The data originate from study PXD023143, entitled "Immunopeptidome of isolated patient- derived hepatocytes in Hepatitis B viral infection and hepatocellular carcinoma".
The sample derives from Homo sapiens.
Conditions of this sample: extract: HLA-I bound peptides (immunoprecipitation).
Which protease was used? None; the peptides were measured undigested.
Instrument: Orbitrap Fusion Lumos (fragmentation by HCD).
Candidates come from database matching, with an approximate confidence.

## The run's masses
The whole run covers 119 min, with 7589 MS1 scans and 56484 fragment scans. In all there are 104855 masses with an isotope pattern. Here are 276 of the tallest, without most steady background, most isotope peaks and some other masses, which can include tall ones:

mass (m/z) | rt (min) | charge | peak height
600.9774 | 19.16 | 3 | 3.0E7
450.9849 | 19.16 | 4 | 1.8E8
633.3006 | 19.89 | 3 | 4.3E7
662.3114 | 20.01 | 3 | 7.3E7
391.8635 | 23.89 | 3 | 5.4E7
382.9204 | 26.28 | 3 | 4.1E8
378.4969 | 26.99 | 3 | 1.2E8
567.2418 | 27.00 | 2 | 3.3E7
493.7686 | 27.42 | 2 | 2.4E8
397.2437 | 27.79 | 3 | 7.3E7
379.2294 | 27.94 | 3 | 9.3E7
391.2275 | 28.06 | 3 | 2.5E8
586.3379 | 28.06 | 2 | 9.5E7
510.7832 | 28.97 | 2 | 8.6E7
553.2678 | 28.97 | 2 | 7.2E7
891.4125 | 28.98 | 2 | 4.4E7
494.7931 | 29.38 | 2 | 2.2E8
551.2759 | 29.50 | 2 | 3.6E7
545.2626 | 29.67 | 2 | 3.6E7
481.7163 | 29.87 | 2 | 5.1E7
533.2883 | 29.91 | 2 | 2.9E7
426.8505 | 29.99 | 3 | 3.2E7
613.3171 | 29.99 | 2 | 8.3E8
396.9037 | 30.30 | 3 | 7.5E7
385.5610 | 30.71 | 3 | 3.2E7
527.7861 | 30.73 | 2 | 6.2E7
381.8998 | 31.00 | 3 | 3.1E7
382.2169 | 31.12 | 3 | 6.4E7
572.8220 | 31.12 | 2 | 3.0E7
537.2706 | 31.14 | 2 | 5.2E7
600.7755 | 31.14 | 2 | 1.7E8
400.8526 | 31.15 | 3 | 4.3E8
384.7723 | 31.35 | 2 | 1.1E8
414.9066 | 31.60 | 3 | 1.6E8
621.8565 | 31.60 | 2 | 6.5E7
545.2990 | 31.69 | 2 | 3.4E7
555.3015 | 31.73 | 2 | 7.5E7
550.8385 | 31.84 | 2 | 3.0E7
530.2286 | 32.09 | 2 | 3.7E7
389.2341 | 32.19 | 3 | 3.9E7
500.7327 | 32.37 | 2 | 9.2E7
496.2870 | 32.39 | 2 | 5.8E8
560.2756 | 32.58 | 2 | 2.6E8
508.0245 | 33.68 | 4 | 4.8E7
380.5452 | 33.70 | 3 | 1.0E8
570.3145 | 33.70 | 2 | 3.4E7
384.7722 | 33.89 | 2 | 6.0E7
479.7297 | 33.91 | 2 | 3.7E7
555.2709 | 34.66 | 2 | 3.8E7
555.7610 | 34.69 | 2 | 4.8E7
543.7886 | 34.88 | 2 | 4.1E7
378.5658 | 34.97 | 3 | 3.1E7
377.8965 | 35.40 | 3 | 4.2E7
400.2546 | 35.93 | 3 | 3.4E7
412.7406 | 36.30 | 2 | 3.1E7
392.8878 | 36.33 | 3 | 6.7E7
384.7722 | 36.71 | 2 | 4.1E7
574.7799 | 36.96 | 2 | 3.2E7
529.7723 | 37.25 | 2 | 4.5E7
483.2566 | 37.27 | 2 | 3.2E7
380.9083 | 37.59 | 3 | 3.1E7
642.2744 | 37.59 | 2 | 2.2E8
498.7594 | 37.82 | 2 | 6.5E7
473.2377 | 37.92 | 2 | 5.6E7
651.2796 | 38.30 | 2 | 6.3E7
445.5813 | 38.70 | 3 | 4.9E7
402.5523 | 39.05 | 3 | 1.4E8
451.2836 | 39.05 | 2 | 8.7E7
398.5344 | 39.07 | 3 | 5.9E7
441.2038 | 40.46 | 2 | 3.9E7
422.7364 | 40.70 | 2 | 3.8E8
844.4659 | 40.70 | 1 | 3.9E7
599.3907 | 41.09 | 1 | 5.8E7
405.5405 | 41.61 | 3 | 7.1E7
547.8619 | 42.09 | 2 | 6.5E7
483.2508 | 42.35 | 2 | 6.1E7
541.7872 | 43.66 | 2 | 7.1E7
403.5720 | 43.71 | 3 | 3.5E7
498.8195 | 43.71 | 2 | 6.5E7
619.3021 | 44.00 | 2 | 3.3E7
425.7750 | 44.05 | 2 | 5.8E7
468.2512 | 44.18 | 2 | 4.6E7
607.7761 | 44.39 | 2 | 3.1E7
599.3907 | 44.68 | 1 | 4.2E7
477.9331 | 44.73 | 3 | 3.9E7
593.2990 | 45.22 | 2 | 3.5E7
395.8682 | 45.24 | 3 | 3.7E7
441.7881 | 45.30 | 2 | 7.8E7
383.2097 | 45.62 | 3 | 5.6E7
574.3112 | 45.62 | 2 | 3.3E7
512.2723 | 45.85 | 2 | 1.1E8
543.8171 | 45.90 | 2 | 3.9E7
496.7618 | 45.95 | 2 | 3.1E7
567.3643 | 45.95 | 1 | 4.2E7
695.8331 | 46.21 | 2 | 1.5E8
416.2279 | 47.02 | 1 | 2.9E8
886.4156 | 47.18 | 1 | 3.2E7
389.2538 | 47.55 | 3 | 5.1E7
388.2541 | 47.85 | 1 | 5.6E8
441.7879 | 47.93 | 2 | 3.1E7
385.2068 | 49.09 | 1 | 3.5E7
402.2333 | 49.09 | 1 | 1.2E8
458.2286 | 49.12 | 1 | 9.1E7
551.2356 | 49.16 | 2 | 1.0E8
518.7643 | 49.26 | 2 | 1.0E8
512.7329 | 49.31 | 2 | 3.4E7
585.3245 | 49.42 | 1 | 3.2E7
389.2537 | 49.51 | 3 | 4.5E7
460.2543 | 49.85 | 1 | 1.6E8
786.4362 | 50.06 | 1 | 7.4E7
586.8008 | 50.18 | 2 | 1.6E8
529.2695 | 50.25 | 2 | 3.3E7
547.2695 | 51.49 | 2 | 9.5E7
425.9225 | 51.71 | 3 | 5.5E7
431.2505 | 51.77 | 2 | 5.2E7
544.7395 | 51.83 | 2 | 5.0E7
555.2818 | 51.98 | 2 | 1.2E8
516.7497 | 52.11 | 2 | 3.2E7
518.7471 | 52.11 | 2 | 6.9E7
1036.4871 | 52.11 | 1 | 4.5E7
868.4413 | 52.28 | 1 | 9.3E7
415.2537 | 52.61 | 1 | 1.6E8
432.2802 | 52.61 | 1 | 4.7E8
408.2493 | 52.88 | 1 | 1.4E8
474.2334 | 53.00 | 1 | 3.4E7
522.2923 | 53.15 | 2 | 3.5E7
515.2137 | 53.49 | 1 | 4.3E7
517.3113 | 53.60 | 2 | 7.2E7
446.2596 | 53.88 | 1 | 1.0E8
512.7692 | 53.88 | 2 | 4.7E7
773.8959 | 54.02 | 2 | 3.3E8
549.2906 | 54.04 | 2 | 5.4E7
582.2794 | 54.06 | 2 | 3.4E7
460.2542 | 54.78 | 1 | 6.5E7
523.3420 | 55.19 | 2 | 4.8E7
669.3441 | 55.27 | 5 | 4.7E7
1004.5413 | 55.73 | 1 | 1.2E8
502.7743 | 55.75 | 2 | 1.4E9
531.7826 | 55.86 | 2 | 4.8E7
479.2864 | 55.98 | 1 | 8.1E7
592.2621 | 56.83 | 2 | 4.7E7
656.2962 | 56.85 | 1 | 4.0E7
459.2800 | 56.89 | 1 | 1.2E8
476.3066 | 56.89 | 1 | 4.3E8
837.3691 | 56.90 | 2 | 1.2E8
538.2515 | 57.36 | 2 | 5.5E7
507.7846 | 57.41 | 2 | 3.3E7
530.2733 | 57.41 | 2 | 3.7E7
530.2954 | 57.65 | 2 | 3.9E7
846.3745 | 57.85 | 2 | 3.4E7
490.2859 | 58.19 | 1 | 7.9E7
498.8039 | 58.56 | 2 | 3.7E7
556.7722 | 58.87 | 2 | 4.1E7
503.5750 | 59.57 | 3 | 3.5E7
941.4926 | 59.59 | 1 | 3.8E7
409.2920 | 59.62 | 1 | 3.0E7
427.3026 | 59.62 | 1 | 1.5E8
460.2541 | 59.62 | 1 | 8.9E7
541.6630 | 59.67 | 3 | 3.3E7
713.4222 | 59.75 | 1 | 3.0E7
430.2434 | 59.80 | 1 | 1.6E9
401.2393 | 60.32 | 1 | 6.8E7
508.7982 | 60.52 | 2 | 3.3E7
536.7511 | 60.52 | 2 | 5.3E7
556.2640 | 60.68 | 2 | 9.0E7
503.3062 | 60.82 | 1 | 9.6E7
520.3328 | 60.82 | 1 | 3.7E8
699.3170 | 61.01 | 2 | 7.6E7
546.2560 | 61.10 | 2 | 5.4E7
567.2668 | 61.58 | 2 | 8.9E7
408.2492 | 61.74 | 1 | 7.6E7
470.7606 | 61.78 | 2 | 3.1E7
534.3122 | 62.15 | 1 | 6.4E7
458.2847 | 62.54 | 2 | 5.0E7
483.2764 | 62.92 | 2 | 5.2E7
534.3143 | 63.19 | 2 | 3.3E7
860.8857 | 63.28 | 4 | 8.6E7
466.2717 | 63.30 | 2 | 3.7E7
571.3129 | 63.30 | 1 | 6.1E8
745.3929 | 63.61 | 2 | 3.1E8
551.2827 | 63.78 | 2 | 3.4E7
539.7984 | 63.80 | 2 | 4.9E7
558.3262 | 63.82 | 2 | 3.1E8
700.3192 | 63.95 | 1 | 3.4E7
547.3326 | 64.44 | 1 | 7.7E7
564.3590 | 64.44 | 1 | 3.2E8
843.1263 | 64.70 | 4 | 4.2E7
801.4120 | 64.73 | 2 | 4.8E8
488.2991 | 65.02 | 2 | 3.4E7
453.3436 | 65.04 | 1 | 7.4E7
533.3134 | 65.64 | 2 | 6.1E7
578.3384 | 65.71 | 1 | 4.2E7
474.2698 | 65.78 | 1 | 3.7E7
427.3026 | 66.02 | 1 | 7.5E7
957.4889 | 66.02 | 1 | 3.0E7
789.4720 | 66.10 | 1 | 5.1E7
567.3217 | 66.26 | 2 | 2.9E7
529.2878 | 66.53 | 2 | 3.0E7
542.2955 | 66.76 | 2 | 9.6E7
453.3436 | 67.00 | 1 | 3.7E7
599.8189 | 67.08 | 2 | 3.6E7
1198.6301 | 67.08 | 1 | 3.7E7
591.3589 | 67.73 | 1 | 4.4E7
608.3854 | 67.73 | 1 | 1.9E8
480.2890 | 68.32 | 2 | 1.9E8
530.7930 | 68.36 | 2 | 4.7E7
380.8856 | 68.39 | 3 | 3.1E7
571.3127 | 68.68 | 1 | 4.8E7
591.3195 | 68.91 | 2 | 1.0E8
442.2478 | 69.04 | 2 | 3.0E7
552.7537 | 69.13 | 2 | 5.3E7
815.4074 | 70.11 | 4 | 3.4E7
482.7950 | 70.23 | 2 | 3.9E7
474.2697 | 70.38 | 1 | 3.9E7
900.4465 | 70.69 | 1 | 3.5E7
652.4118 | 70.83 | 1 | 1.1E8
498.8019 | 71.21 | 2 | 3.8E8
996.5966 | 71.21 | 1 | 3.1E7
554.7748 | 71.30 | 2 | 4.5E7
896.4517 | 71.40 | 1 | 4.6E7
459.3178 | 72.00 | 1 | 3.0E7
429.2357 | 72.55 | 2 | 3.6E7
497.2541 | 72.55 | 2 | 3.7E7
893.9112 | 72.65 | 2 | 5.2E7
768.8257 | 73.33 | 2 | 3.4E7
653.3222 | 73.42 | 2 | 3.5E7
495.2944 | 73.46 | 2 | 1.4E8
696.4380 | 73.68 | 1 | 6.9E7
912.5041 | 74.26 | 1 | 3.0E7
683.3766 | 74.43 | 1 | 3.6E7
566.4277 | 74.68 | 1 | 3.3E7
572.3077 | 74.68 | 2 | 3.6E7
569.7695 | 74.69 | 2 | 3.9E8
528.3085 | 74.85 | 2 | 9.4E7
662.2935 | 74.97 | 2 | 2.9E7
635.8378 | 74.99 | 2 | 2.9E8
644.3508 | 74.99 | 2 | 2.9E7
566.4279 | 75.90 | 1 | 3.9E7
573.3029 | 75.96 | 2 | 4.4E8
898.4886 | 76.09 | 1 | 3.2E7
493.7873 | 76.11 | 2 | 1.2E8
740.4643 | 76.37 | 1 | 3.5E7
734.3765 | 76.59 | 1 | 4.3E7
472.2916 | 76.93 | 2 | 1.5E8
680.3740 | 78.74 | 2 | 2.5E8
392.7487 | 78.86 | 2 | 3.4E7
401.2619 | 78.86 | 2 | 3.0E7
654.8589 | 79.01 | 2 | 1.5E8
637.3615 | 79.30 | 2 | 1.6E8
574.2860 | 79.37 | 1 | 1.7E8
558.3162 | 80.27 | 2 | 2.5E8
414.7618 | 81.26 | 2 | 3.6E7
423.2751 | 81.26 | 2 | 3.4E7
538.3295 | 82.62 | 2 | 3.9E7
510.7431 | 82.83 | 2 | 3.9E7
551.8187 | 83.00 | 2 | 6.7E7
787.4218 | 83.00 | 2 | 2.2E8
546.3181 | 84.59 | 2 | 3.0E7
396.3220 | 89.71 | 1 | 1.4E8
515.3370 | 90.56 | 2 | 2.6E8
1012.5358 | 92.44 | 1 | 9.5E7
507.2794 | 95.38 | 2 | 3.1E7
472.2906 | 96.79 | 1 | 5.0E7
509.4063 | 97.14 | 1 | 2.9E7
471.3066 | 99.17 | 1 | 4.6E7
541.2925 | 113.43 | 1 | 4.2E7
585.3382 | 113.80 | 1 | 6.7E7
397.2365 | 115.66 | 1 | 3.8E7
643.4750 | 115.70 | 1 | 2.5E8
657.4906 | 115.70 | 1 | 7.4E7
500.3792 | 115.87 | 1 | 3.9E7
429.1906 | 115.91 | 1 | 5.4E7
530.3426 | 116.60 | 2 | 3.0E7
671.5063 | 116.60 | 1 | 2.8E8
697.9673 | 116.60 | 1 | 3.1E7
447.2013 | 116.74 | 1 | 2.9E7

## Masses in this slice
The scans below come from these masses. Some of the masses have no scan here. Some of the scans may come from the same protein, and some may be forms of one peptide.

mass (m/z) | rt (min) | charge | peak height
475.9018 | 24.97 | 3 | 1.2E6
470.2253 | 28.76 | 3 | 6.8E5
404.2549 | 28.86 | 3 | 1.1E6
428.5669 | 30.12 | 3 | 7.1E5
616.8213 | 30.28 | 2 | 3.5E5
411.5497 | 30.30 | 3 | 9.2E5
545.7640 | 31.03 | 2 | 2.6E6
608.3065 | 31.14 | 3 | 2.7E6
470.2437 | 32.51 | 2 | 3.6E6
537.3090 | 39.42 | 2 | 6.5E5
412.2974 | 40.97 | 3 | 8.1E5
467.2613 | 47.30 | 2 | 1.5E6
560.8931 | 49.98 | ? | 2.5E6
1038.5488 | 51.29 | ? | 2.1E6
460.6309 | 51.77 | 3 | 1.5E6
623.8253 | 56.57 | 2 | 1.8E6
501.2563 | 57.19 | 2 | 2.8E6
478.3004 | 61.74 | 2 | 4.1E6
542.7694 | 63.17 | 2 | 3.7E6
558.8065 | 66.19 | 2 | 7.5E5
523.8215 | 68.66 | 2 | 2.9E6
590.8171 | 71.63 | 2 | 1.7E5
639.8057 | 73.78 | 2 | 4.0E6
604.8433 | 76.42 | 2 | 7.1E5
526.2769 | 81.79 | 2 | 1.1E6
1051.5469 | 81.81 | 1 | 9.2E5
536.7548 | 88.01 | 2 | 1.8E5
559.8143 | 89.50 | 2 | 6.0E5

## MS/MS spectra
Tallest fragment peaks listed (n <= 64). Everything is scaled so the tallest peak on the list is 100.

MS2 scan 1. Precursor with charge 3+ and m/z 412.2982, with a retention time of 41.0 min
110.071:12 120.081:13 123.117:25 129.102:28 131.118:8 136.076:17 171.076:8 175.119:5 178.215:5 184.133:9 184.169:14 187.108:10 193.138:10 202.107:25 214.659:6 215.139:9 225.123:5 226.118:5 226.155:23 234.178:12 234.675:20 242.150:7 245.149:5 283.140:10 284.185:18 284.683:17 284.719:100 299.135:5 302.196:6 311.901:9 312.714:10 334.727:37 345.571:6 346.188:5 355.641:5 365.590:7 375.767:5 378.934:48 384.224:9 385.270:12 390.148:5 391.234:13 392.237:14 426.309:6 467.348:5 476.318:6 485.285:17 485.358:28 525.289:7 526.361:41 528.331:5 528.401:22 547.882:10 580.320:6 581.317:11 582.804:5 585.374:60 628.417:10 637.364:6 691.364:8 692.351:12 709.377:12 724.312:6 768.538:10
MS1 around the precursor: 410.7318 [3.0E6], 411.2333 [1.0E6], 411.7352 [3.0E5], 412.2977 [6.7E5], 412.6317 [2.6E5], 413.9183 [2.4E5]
Likeliest peptide: unknown

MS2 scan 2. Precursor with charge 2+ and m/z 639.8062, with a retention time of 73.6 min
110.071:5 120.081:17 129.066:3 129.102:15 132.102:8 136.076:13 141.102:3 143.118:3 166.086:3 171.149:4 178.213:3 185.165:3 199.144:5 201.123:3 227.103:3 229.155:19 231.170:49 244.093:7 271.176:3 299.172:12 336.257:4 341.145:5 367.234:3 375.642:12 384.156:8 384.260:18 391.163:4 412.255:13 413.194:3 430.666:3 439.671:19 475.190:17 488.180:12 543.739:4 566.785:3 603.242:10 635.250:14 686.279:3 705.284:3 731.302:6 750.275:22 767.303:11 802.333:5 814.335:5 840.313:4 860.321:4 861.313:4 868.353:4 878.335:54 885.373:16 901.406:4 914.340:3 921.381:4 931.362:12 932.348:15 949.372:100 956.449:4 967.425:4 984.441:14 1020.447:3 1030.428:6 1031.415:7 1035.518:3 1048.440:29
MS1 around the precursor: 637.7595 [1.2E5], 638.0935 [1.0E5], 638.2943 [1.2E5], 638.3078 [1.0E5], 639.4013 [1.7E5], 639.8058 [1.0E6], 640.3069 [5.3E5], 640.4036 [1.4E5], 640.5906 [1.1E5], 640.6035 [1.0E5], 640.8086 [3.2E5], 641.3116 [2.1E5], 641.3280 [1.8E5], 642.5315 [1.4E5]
Likeliest peptide: M[+15.9949]PDQFDQAVVL
Chance of being right: 0.98
From: Unconventional myosin-X (MYO10, Q9HD67)
Explained peaks: 949.372 is b8 | 878.335 is b7 | 231.170 is y2 | 1048.440 is b9 | 750.275 is b6 | 120.081 is immonium F | 885.373 is b8-64 | 932.348 is b8-17 | 984.441 is b9-64 | 635.250 is b5 | 931.362 is b8-18 | 488.180 is b4 | 299.172 is QAV internal | 603.242 is PDQFD internal | 132.102 is y1 | 244.093 is DQ internal | 1031.415 is b9-17 | 1030.428 is b9-18 | 731.302 is PDQFDQ internal | 341.145 is PDQ internal | 199.144 is VV internal | 814.335 is b7-64 | 921.381 is a8 | 171.149 is VV-28 internal | 860.321 is b7-18 | 391.163 is DQF internal | 861.313 is b7-17 | 1020.447 is a9 | 686.279 is b6-64

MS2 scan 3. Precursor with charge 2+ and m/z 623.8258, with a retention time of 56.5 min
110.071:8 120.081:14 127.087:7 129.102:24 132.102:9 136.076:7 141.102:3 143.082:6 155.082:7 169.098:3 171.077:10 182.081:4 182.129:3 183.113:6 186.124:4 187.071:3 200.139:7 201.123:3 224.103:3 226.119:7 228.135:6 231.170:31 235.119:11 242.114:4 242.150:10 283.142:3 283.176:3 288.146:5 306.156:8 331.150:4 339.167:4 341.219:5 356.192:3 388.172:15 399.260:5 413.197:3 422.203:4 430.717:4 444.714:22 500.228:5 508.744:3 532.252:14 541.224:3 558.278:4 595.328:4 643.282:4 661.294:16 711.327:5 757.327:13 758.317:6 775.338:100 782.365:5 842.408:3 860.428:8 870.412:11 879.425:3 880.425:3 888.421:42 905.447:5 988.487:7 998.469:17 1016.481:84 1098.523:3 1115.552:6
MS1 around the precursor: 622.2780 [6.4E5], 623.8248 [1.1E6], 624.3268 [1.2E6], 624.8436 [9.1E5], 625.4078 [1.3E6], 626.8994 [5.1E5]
Likeliest peptide: HPAPEENLQVL
Chance of being right: 0.98
From: Unconventional myosin-X (MYO10, Q9HD67)
Explained peaks: 775.338 is b7 | 1016.481 is b9 | 888.421 is b8 | 231.170 is y2 | 444.714 is b8^2 | 998.469 is b9-18 | 661.294 is b6 | 388.172 is b7^2 | 532.252 is b5 | 757.327 is b7-18 | 235.119 is b2 | 870.412 is b8-18 | 242.150 is LQ internal | 132.102 is y1 | 306.156 is b3 | 110.071 is immonium H | 860.428 is a8 | 988.487 is a9 | 200.139 is NL-28 internal | 1115.552 is b10 | 228.135 is NL internal | 758.317 is b7-17 | 341.219 is y3-18 | 288.146 is b3-18 | 500.228 is b9-17^2 | 711.327 is PEENLQ internal | 331.150 is b6^2 | 643.282 is b6-18 | 558.278 is b10^2 | 356.192 is NLQ internal | 141.102 is PA-28 internal | 508.744 is b9^2 | 1098.523 is b10-17 | 169.098 is PA internal

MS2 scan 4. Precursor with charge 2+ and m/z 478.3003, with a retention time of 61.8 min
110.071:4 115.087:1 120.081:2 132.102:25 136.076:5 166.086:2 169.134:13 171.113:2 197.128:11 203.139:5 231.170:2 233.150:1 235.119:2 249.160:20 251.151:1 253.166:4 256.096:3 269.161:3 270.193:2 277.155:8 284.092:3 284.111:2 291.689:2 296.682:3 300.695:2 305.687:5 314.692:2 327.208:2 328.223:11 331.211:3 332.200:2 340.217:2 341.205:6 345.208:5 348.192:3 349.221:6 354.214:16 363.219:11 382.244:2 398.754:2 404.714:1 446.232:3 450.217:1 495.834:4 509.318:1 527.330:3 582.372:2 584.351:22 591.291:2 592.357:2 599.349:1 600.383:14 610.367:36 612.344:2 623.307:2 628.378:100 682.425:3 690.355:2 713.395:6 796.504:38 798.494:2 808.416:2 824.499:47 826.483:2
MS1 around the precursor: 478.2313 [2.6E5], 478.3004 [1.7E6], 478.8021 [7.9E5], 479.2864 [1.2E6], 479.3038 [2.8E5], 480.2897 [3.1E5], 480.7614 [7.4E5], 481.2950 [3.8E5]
Likeliest peptide: IRIGSTPVL
Chance of being right: 0.99
From: Cytochrome P450 1A2 (CYP1A2, P05177)
Explained peaks: 628.378 is b6 | 824.499 is b8 | 796.504 is a8 | 610.367 is b6-18 | 132.102 is y1 | 354.214 is b7-18^2 | 600.383 is a6 | 169.134 is PV-28 internal | 363.219 is b7^2 | 197.128 is PV internal | 328.223 is y3 | 305.687 is b6-18^2 | 253.166 is b2-17 | 527.330 is b5 | 270.193 is b2 | 314.692 is b6^2 | 171.113 is IG internal | 231.170 is y2 | 509.318 is b5-18

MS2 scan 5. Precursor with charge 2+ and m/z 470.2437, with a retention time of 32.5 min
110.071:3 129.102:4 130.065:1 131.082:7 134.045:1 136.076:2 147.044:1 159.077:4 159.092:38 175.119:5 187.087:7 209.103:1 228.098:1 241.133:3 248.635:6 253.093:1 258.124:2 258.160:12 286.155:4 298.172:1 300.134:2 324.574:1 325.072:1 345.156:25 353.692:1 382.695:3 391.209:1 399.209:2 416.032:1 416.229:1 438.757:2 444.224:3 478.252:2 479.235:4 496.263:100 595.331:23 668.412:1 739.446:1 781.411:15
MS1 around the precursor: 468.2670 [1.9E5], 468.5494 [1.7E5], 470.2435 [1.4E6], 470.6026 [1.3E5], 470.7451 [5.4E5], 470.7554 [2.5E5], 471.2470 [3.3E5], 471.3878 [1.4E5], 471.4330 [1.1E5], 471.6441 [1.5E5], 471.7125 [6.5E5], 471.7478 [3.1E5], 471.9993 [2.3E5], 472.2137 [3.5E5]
Likeliest peptide: SAWVPSHR
Chance of being right: 0.99
From: Inverted formin-2 (INF2, Q27J81)
Explained peaks: 496.263 is y4 | 159.092 is immonium W | 345.156 is b3 | 595.331 is y5 | 781.411 is y6 | 258.160 is WV-28 internal | 131.082 is a2 | 248.635 is y4^2 | 175.119 is y1 | 159.077 is b2 | 479.235 is y4-17 | 286.155 is WV internal | 110.071 is immonium H | 382.695 is y6-17^2 | 444.224 is b4 | 478.252 is y4-18 | 399.209 is y3 | 258.124 is AW internal | 416.229 is a4 | 391.209 is y6^2 | 298.172 is y5^2

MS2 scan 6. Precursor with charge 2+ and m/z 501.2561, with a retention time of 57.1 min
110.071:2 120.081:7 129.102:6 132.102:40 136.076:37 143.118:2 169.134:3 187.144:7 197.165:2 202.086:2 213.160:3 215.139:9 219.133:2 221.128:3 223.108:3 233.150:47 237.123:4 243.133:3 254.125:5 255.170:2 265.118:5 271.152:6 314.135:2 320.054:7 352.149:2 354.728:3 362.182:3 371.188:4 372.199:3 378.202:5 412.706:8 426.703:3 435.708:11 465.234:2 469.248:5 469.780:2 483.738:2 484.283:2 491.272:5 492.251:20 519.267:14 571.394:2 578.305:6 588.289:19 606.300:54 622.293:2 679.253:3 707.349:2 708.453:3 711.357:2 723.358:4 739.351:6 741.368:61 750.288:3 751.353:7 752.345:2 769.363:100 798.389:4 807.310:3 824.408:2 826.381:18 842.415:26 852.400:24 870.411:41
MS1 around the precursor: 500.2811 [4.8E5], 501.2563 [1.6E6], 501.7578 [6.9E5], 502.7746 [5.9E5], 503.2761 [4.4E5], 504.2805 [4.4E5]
Likeliest peptide: NRTFSYTL
Chance of being right: 0.99
From: Kelch-like ECH-associated protein 1 (KEAP1, Q14145)
Explained peaks: 769.363 is b6 | 741.368 is a6 | 606.300 is b5 | 233.150 is y2 | 870.411 is b7 | 132.102 is y1 | 136.076 is immonium Y | 842.415 is a7 | 852.400 is b7-18 | 492.251 is prec-18^2 | 588.289 is b5-18 | 519.267 is b4 | 435.708 is b7^2 | 215.139 is y2-18 | 120.081 is immonium F | 751.353 is b6-18 | 578.305 is a5 | 271.152 is b2 | 378.202 is y3-18 | 265.118 is YT internal | 491.272 is a4 | 254.125 is b2-17 | 237.123 is YT-28 internal | 372.199 is b3 | 426.703 is b7-18^2 | 465.234 is y4-18 | 352.149 is SYT internal

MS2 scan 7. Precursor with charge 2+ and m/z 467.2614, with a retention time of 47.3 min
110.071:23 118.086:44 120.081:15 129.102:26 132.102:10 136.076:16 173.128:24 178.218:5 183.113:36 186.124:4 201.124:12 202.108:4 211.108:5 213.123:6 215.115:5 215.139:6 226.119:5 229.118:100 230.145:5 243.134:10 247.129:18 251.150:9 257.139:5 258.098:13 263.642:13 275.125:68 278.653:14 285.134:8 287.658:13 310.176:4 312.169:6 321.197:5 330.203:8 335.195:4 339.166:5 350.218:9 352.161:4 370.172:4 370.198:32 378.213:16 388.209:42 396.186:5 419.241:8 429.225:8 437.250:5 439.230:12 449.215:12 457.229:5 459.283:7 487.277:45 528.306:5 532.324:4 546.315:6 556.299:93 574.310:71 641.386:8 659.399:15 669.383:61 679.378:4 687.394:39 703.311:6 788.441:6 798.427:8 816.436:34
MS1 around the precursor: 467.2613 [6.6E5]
Likeliest peptide: HHIVSIEV
Chance of being right: 0.99
From: N-alpha-acetyltransferase 38, NatC auxiliary subunit (NAA38, Q9BRA0)
Explained peaks: 229.118 is y2-18 | 556.299 is b5-18 | 574.310 is b5 | 275.125 is b2 | 669.383 is b6-18 | 487.277 is b4 | 118.086 is y1 | 388.209 is b3 | 687.394 is b6 | 183.113 is SI-18 internal | 816.436 is b7 | 370.198 is b3-18 | 173.128 is SI-28 internal | 110.071 is immonium H | 247.129 is y2 | 659.399 is y6 | 278.653 is b5-18^2 | 287.658 is b5^2 | 201.124 is SI internal | 243.134 is IE internal | 251.150 is HI internal | 350.218 is HIV internal | 641.386 is y6-18 | 798.427 is b7-18 | 459.283 is a4 | 546.315 is y5 | 788.441 is a7 | 215.139 is IE-28 internal | 437.250 is HIVS internal | 528.306 is y5-18 | 335.195 is b6-18^2

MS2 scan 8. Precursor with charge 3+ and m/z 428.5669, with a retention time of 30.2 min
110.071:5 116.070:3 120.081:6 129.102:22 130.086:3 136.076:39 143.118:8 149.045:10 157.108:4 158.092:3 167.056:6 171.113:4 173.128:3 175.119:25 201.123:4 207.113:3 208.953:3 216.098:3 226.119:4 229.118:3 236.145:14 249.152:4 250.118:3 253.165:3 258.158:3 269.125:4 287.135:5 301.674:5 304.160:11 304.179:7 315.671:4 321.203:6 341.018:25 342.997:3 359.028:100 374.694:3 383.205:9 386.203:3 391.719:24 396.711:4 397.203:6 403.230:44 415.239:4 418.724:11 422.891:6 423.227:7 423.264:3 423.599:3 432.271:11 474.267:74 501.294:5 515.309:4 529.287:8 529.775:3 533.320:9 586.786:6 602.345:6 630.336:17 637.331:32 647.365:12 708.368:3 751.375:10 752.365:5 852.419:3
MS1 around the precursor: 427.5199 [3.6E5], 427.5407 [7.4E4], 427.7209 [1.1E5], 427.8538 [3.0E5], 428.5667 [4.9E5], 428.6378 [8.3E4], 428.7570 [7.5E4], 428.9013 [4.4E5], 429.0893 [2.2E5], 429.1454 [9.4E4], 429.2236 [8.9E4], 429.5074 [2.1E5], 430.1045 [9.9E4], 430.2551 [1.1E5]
Likeliest peptide: RFKTNYAVER
Chance of being right: 0.99
From: Transducin beta-like protein 3 (TBL3, Q12788)
Explained peaks: 474.267 is y4 | 403.230 is y3 | 136.076 is immonium Y | 637.331 is y5 | 175.119 is y1 | 630.336 is b5-17 | 647.365 is b5 | 432.271 is b3 | 304.160 is y2 | 751.375 is y6 | 533.320 is b4 | 143.118 is AV-28 internal | 423.227 is prec-17^3 M+1 | 304.179 is b2 | 120.081 is immonium F | 422.891 is prec-17^3 | 397.203 is b6-17^2 | 287.135 is y2-17 | 315.671 is b5-17^2 | 396.711 is b6-18^2 | 515.309 is b4-18 | 201.123 is VE-28 internal | 171.113 is AV internal | 157.108 is y1-18 | 258.158 is b4-18^2 | 216.098 is TN internal | 229.118 is VE internal | 158.092 is y1-17 | 852.419 is y7 | 386.203 is y3-17

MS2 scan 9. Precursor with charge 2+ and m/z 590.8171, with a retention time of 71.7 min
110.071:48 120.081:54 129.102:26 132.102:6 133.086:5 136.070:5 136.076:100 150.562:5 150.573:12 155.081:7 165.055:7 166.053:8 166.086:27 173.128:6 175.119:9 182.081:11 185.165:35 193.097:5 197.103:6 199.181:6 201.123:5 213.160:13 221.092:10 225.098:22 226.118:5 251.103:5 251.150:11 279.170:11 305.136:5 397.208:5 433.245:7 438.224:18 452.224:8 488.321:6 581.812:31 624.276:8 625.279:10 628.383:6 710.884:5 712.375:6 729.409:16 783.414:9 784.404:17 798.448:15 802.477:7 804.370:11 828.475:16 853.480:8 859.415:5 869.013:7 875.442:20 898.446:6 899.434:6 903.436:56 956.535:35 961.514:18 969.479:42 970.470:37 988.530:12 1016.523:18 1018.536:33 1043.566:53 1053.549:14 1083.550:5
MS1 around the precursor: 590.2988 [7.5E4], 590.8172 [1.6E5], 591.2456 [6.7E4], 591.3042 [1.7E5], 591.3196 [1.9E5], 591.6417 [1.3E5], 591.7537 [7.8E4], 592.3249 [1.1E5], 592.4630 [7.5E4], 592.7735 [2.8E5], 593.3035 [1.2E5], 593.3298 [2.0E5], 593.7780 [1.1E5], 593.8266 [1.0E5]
Likeliest peptide: HSQVFLFFR
Chance of being right: 0.99
From: Protein DOP1A (DOP1A, Q5JWR5)
Explained peaks: 120.081 is immonium F | 1043.566 is y8 | 110.071 is immonium H | 956.535 is y7 | 581.812 is prec-18^2 | 225.098 is b2 | 729.409 is y5 | 828.475 is y6 | 175.119 is y1 | 452.224 is b4 | 197.103 is a2 | 712.375 is b6

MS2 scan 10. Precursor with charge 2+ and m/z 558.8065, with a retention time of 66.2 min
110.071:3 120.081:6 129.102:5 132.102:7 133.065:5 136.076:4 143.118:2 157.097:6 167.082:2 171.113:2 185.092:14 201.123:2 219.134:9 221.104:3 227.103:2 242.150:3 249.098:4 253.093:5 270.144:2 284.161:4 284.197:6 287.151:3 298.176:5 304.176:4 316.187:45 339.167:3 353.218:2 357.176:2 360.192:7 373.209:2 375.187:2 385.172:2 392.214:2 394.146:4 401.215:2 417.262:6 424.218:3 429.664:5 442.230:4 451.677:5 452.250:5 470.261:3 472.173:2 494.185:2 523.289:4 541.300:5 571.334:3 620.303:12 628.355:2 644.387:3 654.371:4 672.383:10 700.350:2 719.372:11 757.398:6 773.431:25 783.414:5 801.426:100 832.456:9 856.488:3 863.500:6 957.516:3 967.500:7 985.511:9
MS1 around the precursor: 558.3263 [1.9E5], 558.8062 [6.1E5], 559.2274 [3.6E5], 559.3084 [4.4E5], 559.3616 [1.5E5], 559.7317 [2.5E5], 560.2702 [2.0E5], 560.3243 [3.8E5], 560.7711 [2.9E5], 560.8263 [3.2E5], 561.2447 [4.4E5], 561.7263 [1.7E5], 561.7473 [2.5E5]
Likeliest peptide: FRLPGTEPSL
Chance of being right: 0.99
From: Dedicator of cytokinesis protein 6 (DOCK6, Q96HP0)
Explained peaks: 801.426 is b7 | 316.187 is y3 | 773.431 is a7 | 185.092 is PS internal | 672.383 is b6 | 219.134 is y2 | 985.511 is b9 | 967.500 is b9-18 | 132.102 is y1 | 120.081 is immonium F | 417.262 is b3 | 157.097 is PS-28 internal | 298.176 is y3-18 | 783.414 is b7-18 | 304.176 is b2 | 654.371 is b6-18 | 287.151 is b2-17 | 571.334 is b5 | 644.387 is a6 | 957.516 is a9 | 392.214 is b7-18^2 | 385.172 is PGTE internal | 167.082 is PS-18 internal | 401.215 is b7^2 | 700.350 is y7 | 227.103 is EP internal | 201.123 is y2-18

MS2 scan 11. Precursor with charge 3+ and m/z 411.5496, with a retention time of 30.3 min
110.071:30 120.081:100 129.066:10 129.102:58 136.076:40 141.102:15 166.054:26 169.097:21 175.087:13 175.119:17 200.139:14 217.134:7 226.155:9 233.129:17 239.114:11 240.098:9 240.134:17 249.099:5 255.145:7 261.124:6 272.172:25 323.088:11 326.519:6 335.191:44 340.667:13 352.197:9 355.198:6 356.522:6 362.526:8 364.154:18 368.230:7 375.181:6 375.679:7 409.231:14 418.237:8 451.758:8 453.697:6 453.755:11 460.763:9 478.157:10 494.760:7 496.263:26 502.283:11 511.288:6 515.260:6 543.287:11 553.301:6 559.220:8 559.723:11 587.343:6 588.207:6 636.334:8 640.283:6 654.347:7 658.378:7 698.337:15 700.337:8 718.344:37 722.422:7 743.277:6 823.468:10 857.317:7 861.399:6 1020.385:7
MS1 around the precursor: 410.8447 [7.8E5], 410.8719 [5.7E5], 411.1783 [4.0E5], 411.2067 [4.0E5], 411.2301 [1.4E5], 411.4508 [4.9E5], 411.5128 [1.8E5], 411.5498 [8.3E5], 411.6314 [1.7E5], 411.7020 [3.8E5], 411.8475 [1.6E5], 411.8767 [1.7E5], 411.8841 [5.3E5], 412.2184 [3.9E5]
Likeliest peptide: FPAAKPKEPTM[+15.9949]
Chance of being right: 0.99
From: Inverted formin-2 (INF2, Q27J81)
Explained peaks: 120.081 is immonium F | 718.344 is y6 | 166.054 is y1 | 364.154 is y3 | 240.134 is PAA internal | 543.287 is y10^2 | 362.526 is y10^3 | 700.337 is y6-18 | 217.134 is a2 | 368.230 is PAAK internal | 494.760 is y9^2 | 654.347 is y6-64 | 511.288 is y10-64^2 | 355.198 is PKE internal | 553.301 is PKEPT internal

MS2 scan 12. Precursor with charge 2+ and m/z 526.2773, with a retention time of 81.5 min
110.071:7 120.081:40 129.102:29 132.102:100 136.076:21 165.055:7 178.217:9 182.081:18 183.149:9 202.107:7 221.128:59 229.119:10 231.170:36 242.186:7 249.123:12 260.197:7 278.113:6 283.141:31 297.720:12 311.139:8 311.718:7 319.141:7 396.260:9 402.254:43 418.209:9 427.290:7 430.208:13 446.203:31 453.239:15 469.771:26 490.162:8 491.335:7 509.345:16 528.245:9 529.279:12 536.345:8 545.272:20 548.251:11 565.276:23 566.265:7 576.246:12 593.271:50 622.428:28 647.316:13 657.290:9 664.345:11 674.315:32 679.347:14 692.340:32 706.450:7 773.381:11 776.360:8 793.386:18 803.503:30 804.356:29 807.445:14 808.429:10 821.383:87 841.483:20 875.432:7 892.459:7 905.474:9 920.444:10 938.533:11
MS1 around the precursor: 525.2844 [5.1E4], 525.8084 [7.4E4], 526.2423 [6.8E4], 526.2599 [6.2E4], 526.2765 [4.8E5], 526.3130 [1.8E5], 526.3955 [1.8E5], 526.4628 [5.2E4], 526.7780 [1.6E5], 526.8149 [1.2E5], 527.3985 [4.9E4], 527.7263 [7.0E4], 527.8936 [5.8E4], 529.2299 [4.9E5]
Likeliest peptide: FPANYVEVL
Chance of being right: 0.95
From: Vinexin (SORBS3, O60504)
Explained peaks: 132.102 is y1 | 821.383 is b7 | 593.271 is b5 | 120.081 is immonium F | 231.170 is y2 | 692.340 is b6 | 674.315 is PANYVE internal | 283.141 is PAN internal | 446.203 is PANY internal | 804.356 is b7-17 | 565.276 is a5 | 136.076 is immonium Y | 545.272 is PANYV internal | 793.386 is a7 | 430.208 is b4 | 576.246 is b5-17 | 664.345 is a6 | 920.444 is b8 | 892.459 is a8

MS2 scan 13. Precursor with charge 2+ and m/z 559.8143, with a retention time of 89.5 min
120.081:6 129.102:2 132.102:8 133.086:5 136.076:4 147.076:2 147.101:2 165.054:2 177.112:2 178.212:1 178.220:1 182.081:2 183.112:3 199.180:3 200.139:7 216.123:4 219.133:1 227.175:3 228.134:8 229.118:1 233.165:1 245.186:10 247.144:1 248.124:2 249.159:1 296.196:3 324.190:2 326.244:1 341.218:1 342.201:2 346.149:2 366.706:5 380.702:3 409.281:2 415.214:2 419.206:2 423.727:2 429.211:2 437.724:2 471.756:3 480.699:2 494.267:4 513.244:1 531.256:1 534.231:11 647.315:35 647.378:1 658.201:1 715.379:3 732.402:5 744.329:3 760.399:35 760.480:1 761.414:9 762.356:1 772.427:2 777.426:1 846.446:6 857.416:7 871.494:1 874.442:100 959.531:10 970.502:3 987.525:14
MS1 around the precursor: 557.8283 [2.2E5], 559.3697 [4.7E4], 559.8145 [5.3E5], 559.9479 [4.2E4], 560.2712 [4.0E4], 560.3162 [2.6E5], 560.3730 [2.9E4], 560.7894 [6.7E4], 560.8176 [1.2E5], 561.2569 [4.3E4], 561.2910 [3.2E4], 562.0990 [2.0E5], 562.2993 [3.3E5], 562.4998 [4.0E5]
Likeliest peptide: FRDDLLNLL
Chance of being right: 0.99
From: Unconventional myosin-X (MYO10, Q9HD67)
Explained peaks: 874.442 is b7 | 760.399 is b6 | 647.315 is b5 | 987.525 is b8 | 534.231 is b4 | 959.531 is a8 | 245.186 is y2 | 132.102 is y1 | 228.134 is LN internal | 200.139 is LN-28 internal | 857.416 is b7-17 | 120.081 is immonium F | 846.446 is a7 | 732.402 is a6 | 494.267 is b8^2 | 970.502 is b8-17 | 227.175 is y2-18 | 380.702 is b6^2 | 342.201 is y3-17 | 437.724 is b7^2 | 429.211 is b7-17^2 | 419.206 is b3 | 341.218 is y3-18 | 229.118 is DL internal

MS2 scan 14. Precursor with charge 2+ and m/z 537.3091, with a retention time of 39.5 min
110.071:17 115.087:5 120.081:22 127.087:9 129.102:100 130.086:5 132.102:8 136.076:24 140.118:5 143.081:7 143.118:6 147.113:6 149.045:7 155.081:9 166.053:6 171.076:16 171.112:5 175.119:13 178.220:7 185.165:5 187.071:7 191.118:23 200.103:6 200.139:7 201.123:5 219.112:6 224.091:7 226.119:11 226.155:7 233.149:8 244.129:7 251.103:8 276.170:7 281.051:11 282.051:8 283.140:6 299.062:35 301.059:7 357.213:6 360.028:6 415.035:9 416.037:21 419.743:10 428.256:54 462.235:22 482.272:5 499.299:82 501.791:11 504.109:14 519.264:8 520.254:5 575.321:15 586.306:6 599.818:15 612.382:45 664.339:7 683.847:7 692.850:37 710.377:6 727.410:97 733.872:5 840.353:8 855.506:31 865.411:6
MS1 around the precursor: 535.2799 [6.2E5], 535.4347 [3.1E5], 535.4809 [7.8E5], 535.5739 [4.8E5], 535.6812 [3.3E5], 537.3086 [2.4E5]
Likeliest peptide: AFKDIPVQR
Chance of being right: 0.99
From: Tudor domain-containing protein 7 (TDRD7, Q8NHU6)
Explained peaks: 727.410 is y6 | 499.299 is y4 | 428.256 is y7^2 | 612.382 is y5 | 855.506 is y7 | 191.118 is a2 | 120.081 is immonium F | 462.235 is b4 | 575.321 is b5 | 175.119 is y1 | 501.791 is y8^2 | 419.743 is y7-17^2 | 276.170 is FK internal | 244.129 is KD internal | 219.112 is b2 | 710.377 is y6-17 | 357.213 is KDI internal | 482.272 is y4-17

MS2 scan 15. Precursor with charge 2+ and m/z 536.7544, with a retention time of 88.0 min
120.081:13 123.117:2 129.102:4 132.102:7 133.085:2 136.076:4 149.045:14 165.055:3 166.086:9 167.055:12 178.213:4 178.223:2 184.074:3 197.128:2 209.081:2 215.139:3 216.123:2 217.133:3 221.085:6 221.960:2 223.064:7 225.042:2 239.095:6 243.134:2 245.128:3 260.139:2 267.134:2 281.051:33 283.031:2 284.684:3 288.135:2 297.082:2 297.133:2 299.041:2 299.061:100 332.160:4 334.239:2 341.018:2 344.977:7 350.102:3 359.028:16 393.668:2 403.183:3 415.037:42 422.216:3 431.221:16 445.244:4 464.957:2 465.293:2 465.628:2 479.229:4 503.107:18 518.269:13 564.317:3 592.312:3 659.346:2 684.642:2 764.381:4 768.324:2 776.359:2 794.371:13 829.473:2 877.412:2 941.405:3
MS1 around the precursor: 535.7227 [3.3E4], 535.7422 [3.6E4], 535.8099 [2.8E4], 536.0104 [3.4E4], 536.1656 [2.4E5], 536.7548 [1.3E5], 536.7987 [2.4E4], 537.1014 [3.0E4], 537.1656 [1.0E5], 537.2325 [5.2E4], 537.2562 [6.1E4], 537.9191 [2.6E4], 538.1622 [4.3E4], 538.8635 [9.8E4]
Likeliest peptide: FPSFISDM[+15.9949]L
Chance of being right: 0.90
From: Protein DOP1A (DOP1A, Q5JWR5)
Explained peaks: 120.081 is immonium F | 794.371 is b7 | 132.102 is y1 | 479.229 is b4 | 764.381 is y7-64 | 332.160 is b3 | 592.312 is b5 | 245.128 is b2 | 217.133 is a2 | 215.139 is y2-64 | 564.317 is a5 | 941.405 is b8 | 877.412 is b8-64 | 776.359 is b7-18

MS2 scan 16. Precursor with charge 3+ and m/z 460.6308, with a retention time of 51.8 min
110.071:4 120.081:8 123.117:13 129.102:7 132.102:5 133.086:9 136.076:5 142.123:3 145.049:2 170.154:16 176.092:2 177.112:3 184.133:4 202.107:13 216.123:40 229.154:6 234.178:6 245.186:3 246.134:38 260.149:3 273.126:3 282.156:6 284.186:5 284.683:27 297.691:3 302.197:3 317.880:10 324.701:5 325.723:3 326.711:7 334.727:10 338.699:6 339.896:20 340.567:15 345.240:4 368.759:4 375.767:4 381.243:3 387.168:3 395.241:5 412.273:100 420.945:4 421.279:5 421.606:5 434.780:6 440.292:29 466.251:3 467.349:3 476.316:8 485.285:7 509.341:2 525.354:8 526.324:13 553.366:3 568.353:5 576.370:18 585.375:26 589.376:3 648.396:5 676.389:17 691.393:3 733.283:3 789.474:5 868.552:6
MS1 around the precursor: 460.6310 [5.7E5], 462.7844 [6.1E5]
Likeliest peptide: unassigned

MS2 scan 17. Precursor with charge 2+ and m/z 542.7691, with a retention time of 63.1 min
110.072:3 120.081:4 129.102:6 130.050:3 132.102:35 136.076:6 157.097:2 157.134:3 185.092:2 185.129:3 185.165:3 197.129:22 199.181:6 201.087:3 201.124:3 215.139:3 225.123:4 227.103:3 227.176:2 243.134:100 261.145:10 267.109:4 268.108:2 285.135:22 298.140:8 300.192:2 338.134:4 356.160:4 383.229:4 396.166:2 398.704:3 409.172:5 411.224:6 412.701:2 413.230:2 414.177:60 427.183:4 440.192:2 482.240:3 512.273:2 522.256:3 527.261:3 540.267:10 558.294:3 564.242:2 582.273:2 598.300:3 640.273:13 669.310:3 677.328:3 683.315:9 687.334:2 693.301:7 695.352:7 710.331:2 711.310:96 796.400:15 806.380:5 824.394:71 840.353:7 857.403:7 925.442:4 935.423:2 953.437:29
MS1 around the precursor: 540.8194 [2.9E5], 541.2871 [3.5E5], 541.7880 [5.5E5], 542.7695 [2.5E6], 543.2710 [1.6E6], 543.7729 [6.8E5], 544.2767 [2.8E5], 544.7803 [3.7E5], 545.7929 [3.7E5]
Likeliest peptide: FHEPEAIEL
Chance of being right: 0.99
From: PTB-containing, cubilin and LRP1-interacting protein (PID1, Q7Z2X4)
Explained peaks: 243.134 is y2-18 | 711.310 is b6 | 824.394 is b7 | 414.177 is b3 | 132.102 is y1 | 953.437 is b8 | 285.135 is b2 | 796.400 is a7 | 640.273 is b5 | 261.145 is y2 | 540.267 is PEAIE internal | 683.315 is a6 | 298.140 is PEA internal | 693.301 is b6-18 | 411.224 is PEAI internal | 806.380 is b7-18 | 267.109 is HE internal | 120.081 is immonium F | 356.160 is b6^2 | 925.442 is a8 | 427.183 is EPEA internal | 157.134 is AI-28 internal | 110.072 is immonium H | 227.103 is EP internal | 185.129 is AI internal | 201.087 is EA internal | 396.166 is b3-18 | 412.701 is b7^2 | 935.423 is b8-18

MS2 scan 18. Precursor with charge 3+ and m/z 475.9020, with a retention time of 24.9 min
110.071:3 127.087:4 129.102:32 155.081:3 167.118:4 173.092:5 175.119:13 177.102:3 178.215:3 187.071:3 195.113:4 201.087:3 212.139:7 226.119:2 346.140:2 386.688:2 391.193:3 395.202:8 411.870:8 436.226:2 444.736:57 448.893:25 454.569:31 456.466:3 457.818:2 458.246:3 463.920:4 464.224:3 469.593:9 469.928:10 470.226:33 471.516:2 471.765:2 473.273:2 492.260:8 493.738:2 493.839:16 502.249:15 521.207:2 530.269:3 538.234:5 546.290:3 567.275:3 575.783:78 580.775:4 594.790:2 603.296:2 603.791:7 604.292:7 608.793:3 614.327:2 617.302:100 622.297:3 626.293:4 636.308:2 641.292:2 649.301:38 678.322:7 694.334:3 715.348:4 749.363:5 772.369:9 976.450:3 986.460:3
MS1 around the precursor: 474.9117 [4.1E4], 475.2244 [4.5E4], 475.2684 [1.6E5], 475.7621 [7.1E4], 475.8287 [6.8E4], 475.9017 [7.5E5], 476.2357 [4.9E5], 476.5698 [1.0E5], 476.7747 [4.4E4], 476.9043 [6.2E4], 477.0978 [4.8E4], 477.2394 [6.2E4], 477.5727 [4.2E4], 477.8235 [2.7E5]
Likeliest peptide: KM[+15.9949]FDVGGQRSER
Chance of being right: 0.99
From: Guanine nucleotide-binding protein G(i) subunit alpha-3 (GNAI3, P08754) (or a close relative)
Explained peaks: 617.302 is y11-64^2 | 575.783 is y10^2 | 444.736 is y8^2 | 649.301 is y11^2 | 470.226 is prec-17^3 | 454.569 is prec-64^3 | 502.249 is y9^2 | 175.119 is y1 | 772.369 is y7-17 | 395.202 is y7^2 | 212.139 is b2-64 | 538.234 is b4 | 626.293 is b11^2 | 715.348 is y6-17 | 530.269 is y4-17 | 391.193 is y3 | 567.275 is y10-17^2 | 986.460 is y9-17 | 436.226 is y8-17^2 | 493.738 is y9-17^2 | 386.688 is y7-17^2 | 521.207 is b4-17

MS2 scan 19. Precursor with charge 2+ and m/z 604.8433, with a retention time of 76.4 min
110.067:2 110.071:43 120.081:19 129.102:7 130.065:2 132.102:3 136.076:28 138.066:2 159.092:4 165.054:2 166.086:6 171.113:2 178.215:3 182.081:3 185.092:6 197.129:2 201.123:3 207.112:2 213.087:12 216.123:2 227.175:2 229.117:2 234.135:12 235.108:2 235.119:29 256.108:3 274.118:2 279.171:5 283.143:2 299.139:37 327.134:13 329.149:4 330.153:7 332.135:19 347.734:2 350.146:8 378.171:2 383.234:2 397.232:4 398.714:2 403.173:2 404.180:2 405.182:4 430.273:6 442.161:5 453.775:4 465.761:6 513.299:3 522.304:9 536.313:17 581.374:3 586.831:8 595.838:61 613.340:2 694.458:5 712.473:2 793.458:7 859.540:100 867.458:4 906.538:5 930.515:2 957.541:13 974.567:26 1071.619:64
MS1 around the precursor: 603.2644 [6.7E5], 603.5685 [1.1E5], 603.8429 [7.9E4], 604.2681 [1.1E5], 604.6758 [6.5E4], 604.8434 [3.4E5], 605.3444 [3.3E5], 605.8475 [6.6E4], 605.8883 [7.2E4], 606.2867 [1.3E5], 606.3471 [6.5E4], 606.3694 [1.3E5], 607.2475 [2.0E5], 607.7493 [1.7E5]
Likeliest peptide: HPDPTRLLLF
Chance of being right: 0.99
From: Transducin beta-like protein 3 (TBL3, Q12788)
Explained peaks: 859.540 is y7 | 1071.619 is y9 | 595.838 is prec-18^2 | 110.071 is immonium H | 235.119 is b2 | 974.567 is y8 | 332.135 is b3-18 | 120.081 is immonium F | 536.313 is y9^2 | 957.541 is y8-17 | 213.087 is PD internal | 522.304 is b9^2 | 350.146 is b3 | 166.086 is y1 | 430.273 is y7^2 | 465.761 is b8^2 | 185.092 is PD-28 internal | 694.458 is PTRLLL internal | 279.171 is y2 | 581.374 is PTRLL internal | 513.299 is b9-18^2 | 930.515 is b8 | 227.175 is LL internal

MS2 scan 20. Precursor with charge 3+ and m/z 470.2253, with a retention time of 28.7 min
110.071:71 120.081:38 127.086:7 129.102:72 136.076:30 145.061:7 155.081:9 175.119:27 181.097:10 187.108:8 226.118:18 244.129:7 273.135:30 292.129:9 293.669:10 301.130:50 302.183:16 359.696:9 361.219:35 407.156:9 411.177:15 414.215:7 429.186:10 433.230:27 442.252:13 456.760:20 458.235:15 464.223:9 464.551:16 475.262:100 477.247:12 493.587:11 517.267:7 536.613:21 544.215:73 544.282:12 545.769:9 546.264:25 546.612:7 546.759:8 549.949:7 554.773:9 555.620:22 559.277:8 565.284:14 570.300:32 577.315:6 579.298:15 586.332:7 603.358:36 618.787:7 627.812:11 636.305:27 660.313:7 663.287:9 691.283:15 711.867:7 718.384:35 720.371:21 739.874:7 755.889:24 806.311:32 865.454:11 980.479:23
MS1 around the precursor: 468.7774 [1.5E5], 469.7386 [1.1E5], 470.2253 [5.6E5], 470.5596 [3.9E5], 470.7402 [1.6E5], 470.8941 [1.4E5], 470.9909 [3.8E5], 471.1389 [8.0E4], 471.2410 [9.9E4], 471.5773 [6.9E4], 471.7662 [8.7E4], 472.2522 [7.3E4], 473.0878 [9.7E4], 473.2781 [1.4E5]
Likeliest peptide: HYQDFDKNSVR
Chance of being right: 0.99
From: Cytochrome P450 1A2 (CYP1A2, P05177)
Explained peaks: 475.262 is y4 | 544.215 is b4 | 110.071 is immonium H | 301.130 is b2 | 120.081 is immonium F | 603.358 is y5 | 718.384 is y6 | 361.219 is y3 | 806.311 is b6 | 136.076 is immonium Y | 273.135 is a2 | 636.305 is y10^2 | 175.119 is y1 | 433.230 is y7^2 | 546.264 is y9-17^2 | 980.479 is y8 | 464.551 is prec-17^3 | 302.183 is y5^2 | 411.177 is b3-18 | 691.283 is b5 | 458.235 is y4-17 | 865.454 is y7 | 293.669 is y5-17^2 | 429.186 is b3 | 663.287 is a5 | 554.773 is y9^2 | 464.223 is prec-18^3 | 545.769 is y9-18^2 | 407.156 is YQD internal | 359.696 is y6^2 | 292.129 is YQ internal | 187.108 is SV internal | 244.129 is DK internal | 586.332 is y5-17

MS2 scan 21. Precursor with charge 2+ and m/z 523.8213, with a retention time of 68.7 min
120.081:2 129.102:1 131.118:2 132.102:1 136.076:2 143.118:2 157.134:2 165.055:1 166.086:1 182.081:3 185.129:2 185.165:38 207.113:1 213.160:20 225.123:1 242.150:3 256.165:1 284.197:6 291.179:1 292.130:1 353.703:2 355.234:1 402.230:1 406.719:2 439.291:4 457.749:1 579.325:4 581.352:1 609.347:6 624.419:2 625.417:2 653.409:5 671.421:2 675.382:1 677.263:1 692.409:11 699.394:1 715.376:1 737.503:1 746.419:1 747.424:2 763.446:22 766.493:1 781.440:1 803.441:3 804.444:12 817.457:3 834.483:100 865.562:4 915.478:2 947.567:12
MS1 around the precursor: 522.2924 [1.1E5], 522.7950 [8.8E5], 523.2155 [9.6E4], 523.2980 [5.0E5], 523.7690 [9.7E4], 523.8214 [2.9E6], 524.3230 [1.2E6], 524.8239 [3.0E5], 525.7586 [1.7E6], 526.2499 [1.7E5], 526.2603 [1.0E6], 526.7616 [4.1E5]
Likeliest peptide: VLAALRLQY
Chance of being right: 0.99
From: Unconventional myosin-X (MYO10, Q9HD67)
Explained peaks: 834.483 is y7 | 185.165 is a2 | 763.446 is y6 | 213.160 is b2 | 947.567 is y8 | 692.409 is y5 | 284.197 is b3 | 579.325 is y4 | 865.562 is b8 | 817.457 is y7-17 | 182.081 is y1 | 242.150 is LQ internal | 136.076 is immonium Y | 185.129 is LA internal | 624.419 is b6 | 157.134 is LA-28 internal | 737.503 is b7 | 746.419 is y6-17 | 355.234 is b4 | 292.130 is y2-18 | 256.165 is LAA internal | 675.382 is y5-17

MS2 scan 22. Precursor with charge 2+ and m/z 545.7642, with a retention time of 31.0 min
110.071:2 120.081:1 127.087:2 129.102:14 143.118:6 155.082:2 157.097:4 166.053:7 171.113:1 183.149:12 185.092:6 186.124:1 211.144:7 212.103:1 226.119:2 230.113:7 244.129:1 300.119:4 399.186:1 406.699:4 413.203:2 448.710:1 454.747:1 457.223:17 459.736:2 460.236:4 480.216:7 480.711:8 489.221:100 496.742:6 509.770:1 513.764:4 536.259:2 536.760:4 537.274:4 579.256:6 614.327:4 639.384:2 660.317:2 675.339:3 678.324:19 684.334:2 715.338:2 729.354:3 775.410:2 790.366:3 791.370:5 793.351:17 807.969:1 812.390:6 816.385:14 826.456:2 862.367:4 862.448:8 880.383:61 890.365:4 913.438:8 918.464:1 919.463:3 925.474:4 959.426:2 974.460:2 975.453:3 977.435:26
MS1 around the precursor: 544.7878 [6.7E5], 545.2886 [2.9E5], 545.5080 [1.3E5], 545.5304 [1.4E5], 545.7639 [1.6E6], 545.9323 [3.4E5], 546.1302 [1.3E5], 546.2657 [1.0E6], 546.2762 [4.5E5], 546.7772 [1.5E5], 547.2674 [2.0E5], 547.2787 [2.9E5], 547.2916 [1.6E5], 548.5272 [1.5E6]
Likeliest peptide: LPSDVREQM[+15.9949]
Chance of being right: 0.99
From: Volume-regulated anion channel subunit LRRC8C (LRRC8C, Q8TDW0)
Explained peaks: 489.221 is y8^2 | 880.383 is y7 | 977.435 is y8 | 678.324 is y5 | 457.223 is y8-64^2 | 793.351 is y6 | 816.385 is y7-64 | 183.149 is a2 | 913.438 is y8-64 | 480.711 is y8-17^2 | 211.144 is b2 | 166.053 is y1 | 480.216 is y8-18^2 | 230.113 is y2-64 | 185.092 is PS internal | 579.256 is y4 | 536.760 is prec-18^2 | 614.327 is y5-64 | 157.097 is PS-28 internal | 925.474 is b8 | 300.119 is PSD internal | 513.764 is prec-64^2 | 862.367 is y7-18 | 729.354 is y6-64 | 413.203 is b4 | 684.334 is PSDVRE internal | 660.317 is y5-18 | 959.426 is y8-18 | 399.186 is PSDV internal

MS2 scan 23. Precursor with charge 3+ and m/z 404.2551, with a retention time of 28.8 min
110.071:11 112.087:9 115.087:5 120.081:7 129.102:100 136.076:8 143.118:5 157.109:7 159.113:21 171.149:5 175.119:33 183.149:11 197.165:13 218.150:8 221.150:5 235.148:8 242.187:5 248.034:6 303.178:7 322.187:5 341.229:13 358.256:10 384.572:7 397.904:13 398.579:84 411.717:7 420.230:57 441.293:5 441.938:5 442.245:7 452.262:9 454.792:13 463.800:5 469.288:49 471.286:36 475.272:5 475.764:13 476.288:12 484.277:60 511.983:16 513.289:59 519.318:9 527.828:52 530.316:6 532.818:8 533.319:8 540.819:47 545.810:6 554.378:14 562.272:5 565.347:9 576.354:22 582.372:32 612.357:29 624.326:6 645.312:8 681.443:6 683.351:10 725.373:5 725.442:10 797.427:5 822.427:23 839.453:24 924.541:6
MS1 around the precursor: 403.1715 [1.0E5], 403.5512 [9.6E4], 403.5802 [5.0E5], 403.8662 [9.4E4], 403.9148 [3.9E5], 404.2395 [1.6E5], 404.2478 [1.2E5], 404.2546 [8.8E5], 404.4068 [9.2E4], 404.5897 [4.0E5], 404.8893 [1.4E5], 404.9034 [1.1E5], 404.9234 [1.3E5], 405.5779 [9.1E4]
Likeliest peptide: RIAQLVARQR
Chance of being right: 0.99
From: Tudor domain-containing protein 7 (TDRD7, Q8NHU6)
Explained peaks: 398.579 is prec-17^3 | 513.289 is y4-17 | 527.828 is y9^2 | 469.288 is b4 | 471.286 is y8^2 | 175.119 is y1 | 582.372 is b5 | 612.357 is y5-17 | 554.378 is a5 | 341.229 is b3 | 454.792 is b8^2 | 725.442 is y6-17 | 565.347 is b5-17 | 452.262 is b4-17 | 112.087 is immonium R-17 | 519.318 is y9-17^2 | 235.148 is b4^2 | 303.178 is y2 | 157.109 is y1-18 | 530.316 is y4 | 681.443 is b6 | 924.541 is y8-17 | 441.293 is a4

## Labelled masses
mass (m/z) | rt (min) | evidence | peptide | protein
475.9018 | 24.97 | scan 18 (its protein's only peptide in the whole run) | KM[+15.9949]FDVGGQRSER | GNAI3 (or a close relative) (rests on one peptide)
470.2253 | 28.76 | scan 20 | HYQDFDKNSVR | CYP1A2
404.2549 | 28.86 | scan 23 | RIAQLVARQR | TDRD7
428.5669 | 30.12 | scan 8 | RFKTNYAVER | TBL3
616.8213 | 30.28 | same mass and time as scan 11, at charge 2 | FPAAKPKEPTM[+15.9949] | INF2
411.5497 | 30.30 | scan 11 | FPAAKPKEPTM[+15.9949] | INF2
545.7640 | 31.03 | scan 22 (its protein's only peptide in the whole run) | LPSDVREQM[+15.9949] | LRRC8C (rests on one peptide)
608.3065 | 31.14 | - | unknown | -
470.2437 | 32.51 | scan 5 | SAWVPSHR | INF2
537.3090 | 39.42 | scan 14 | AFKDIPVQR | TDRD7
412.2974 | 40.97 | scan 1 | unknown | -
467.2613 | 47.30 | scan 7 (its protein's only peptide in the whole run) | HHIVSIEV | NAA38 (rests on one peptide)
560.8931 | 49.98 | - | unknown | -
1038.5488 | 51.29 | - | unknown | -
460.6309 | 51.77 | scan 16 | unknown | -
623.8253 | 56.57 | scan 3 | HPAPEENLQVL | MYO10
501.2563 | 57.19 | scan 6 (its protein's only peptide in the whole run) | NRTFSYTL | KEAP1 (rests on one peptide)
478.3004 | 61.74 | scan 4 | IRIGSTPVL | CYP1A2
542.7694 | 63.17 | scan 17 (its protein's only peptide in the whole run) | FHEPEAIEL | PID1 (rests on one peptide)
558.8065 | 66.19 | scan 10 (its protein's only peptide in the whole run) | FRLPGTEPSL | DOCK6 (rests on one peptide)
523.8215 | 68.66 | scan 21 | VLAALRLQY | MYO10
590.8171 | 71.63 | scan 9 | HSQVFLFFR | DOP1A
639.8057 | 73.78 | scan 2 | M[+15.9949]PDQFDQAVVL | MYO10
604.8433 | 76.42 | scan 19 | HPDPTRLLLF | TBL3
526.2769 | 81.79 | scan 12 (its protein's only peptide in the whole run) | FPANYVEVL | SORBS3 (rests on one peptide)
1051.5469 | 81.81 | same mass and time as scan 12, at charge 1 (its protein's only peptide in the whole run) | FPANYVEVL | SORBS3 (rests on one peptide)
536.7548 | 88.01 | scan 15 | FPSFISDM[+15.9949]L | DOP1A
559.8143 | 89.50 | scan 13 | FRDDLLNLL | MYO10

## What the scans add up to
- Scans 2, 3, 13 and 21: 4 peptides of Unconventional myosin-X (MYO10, Q9HD67). These scans cover residues 568-576, 644-654 and 1820-1837 of its 2058 residues.
- Scans 4 and 20: 2 peptides of Cytochrome P450 1A2 (CYP1A2, P05177). These scans cover residues 78-86 and 271-281 of its 516 residues.
- Scans 5 and 11: 2 peptides of Inverted formin-2 (INF2, Q27J81). These scans cover residues 548-555 and 608-618 of its 1249 residues.
- Scans 8 and 19: 2 peptides of Transducin beta-like protein 3 (TBL3, Q12788). These scans cover residues 10-19 and 160-169 of its 808 residues.
- Scans 9 and 15: 2 peptides of Protein DOP1A (DOP1A, Q5JWR5). These scans cover residues 1511-1519 and 2217-2225 of its 2465 residues.
- Scans 14 and 23: 2 peptides of Tudor domain-containing protein 7 (TDRD7, Q8NHU6). These scans cover residues 82-91 and 171-179 of its 1098 residues.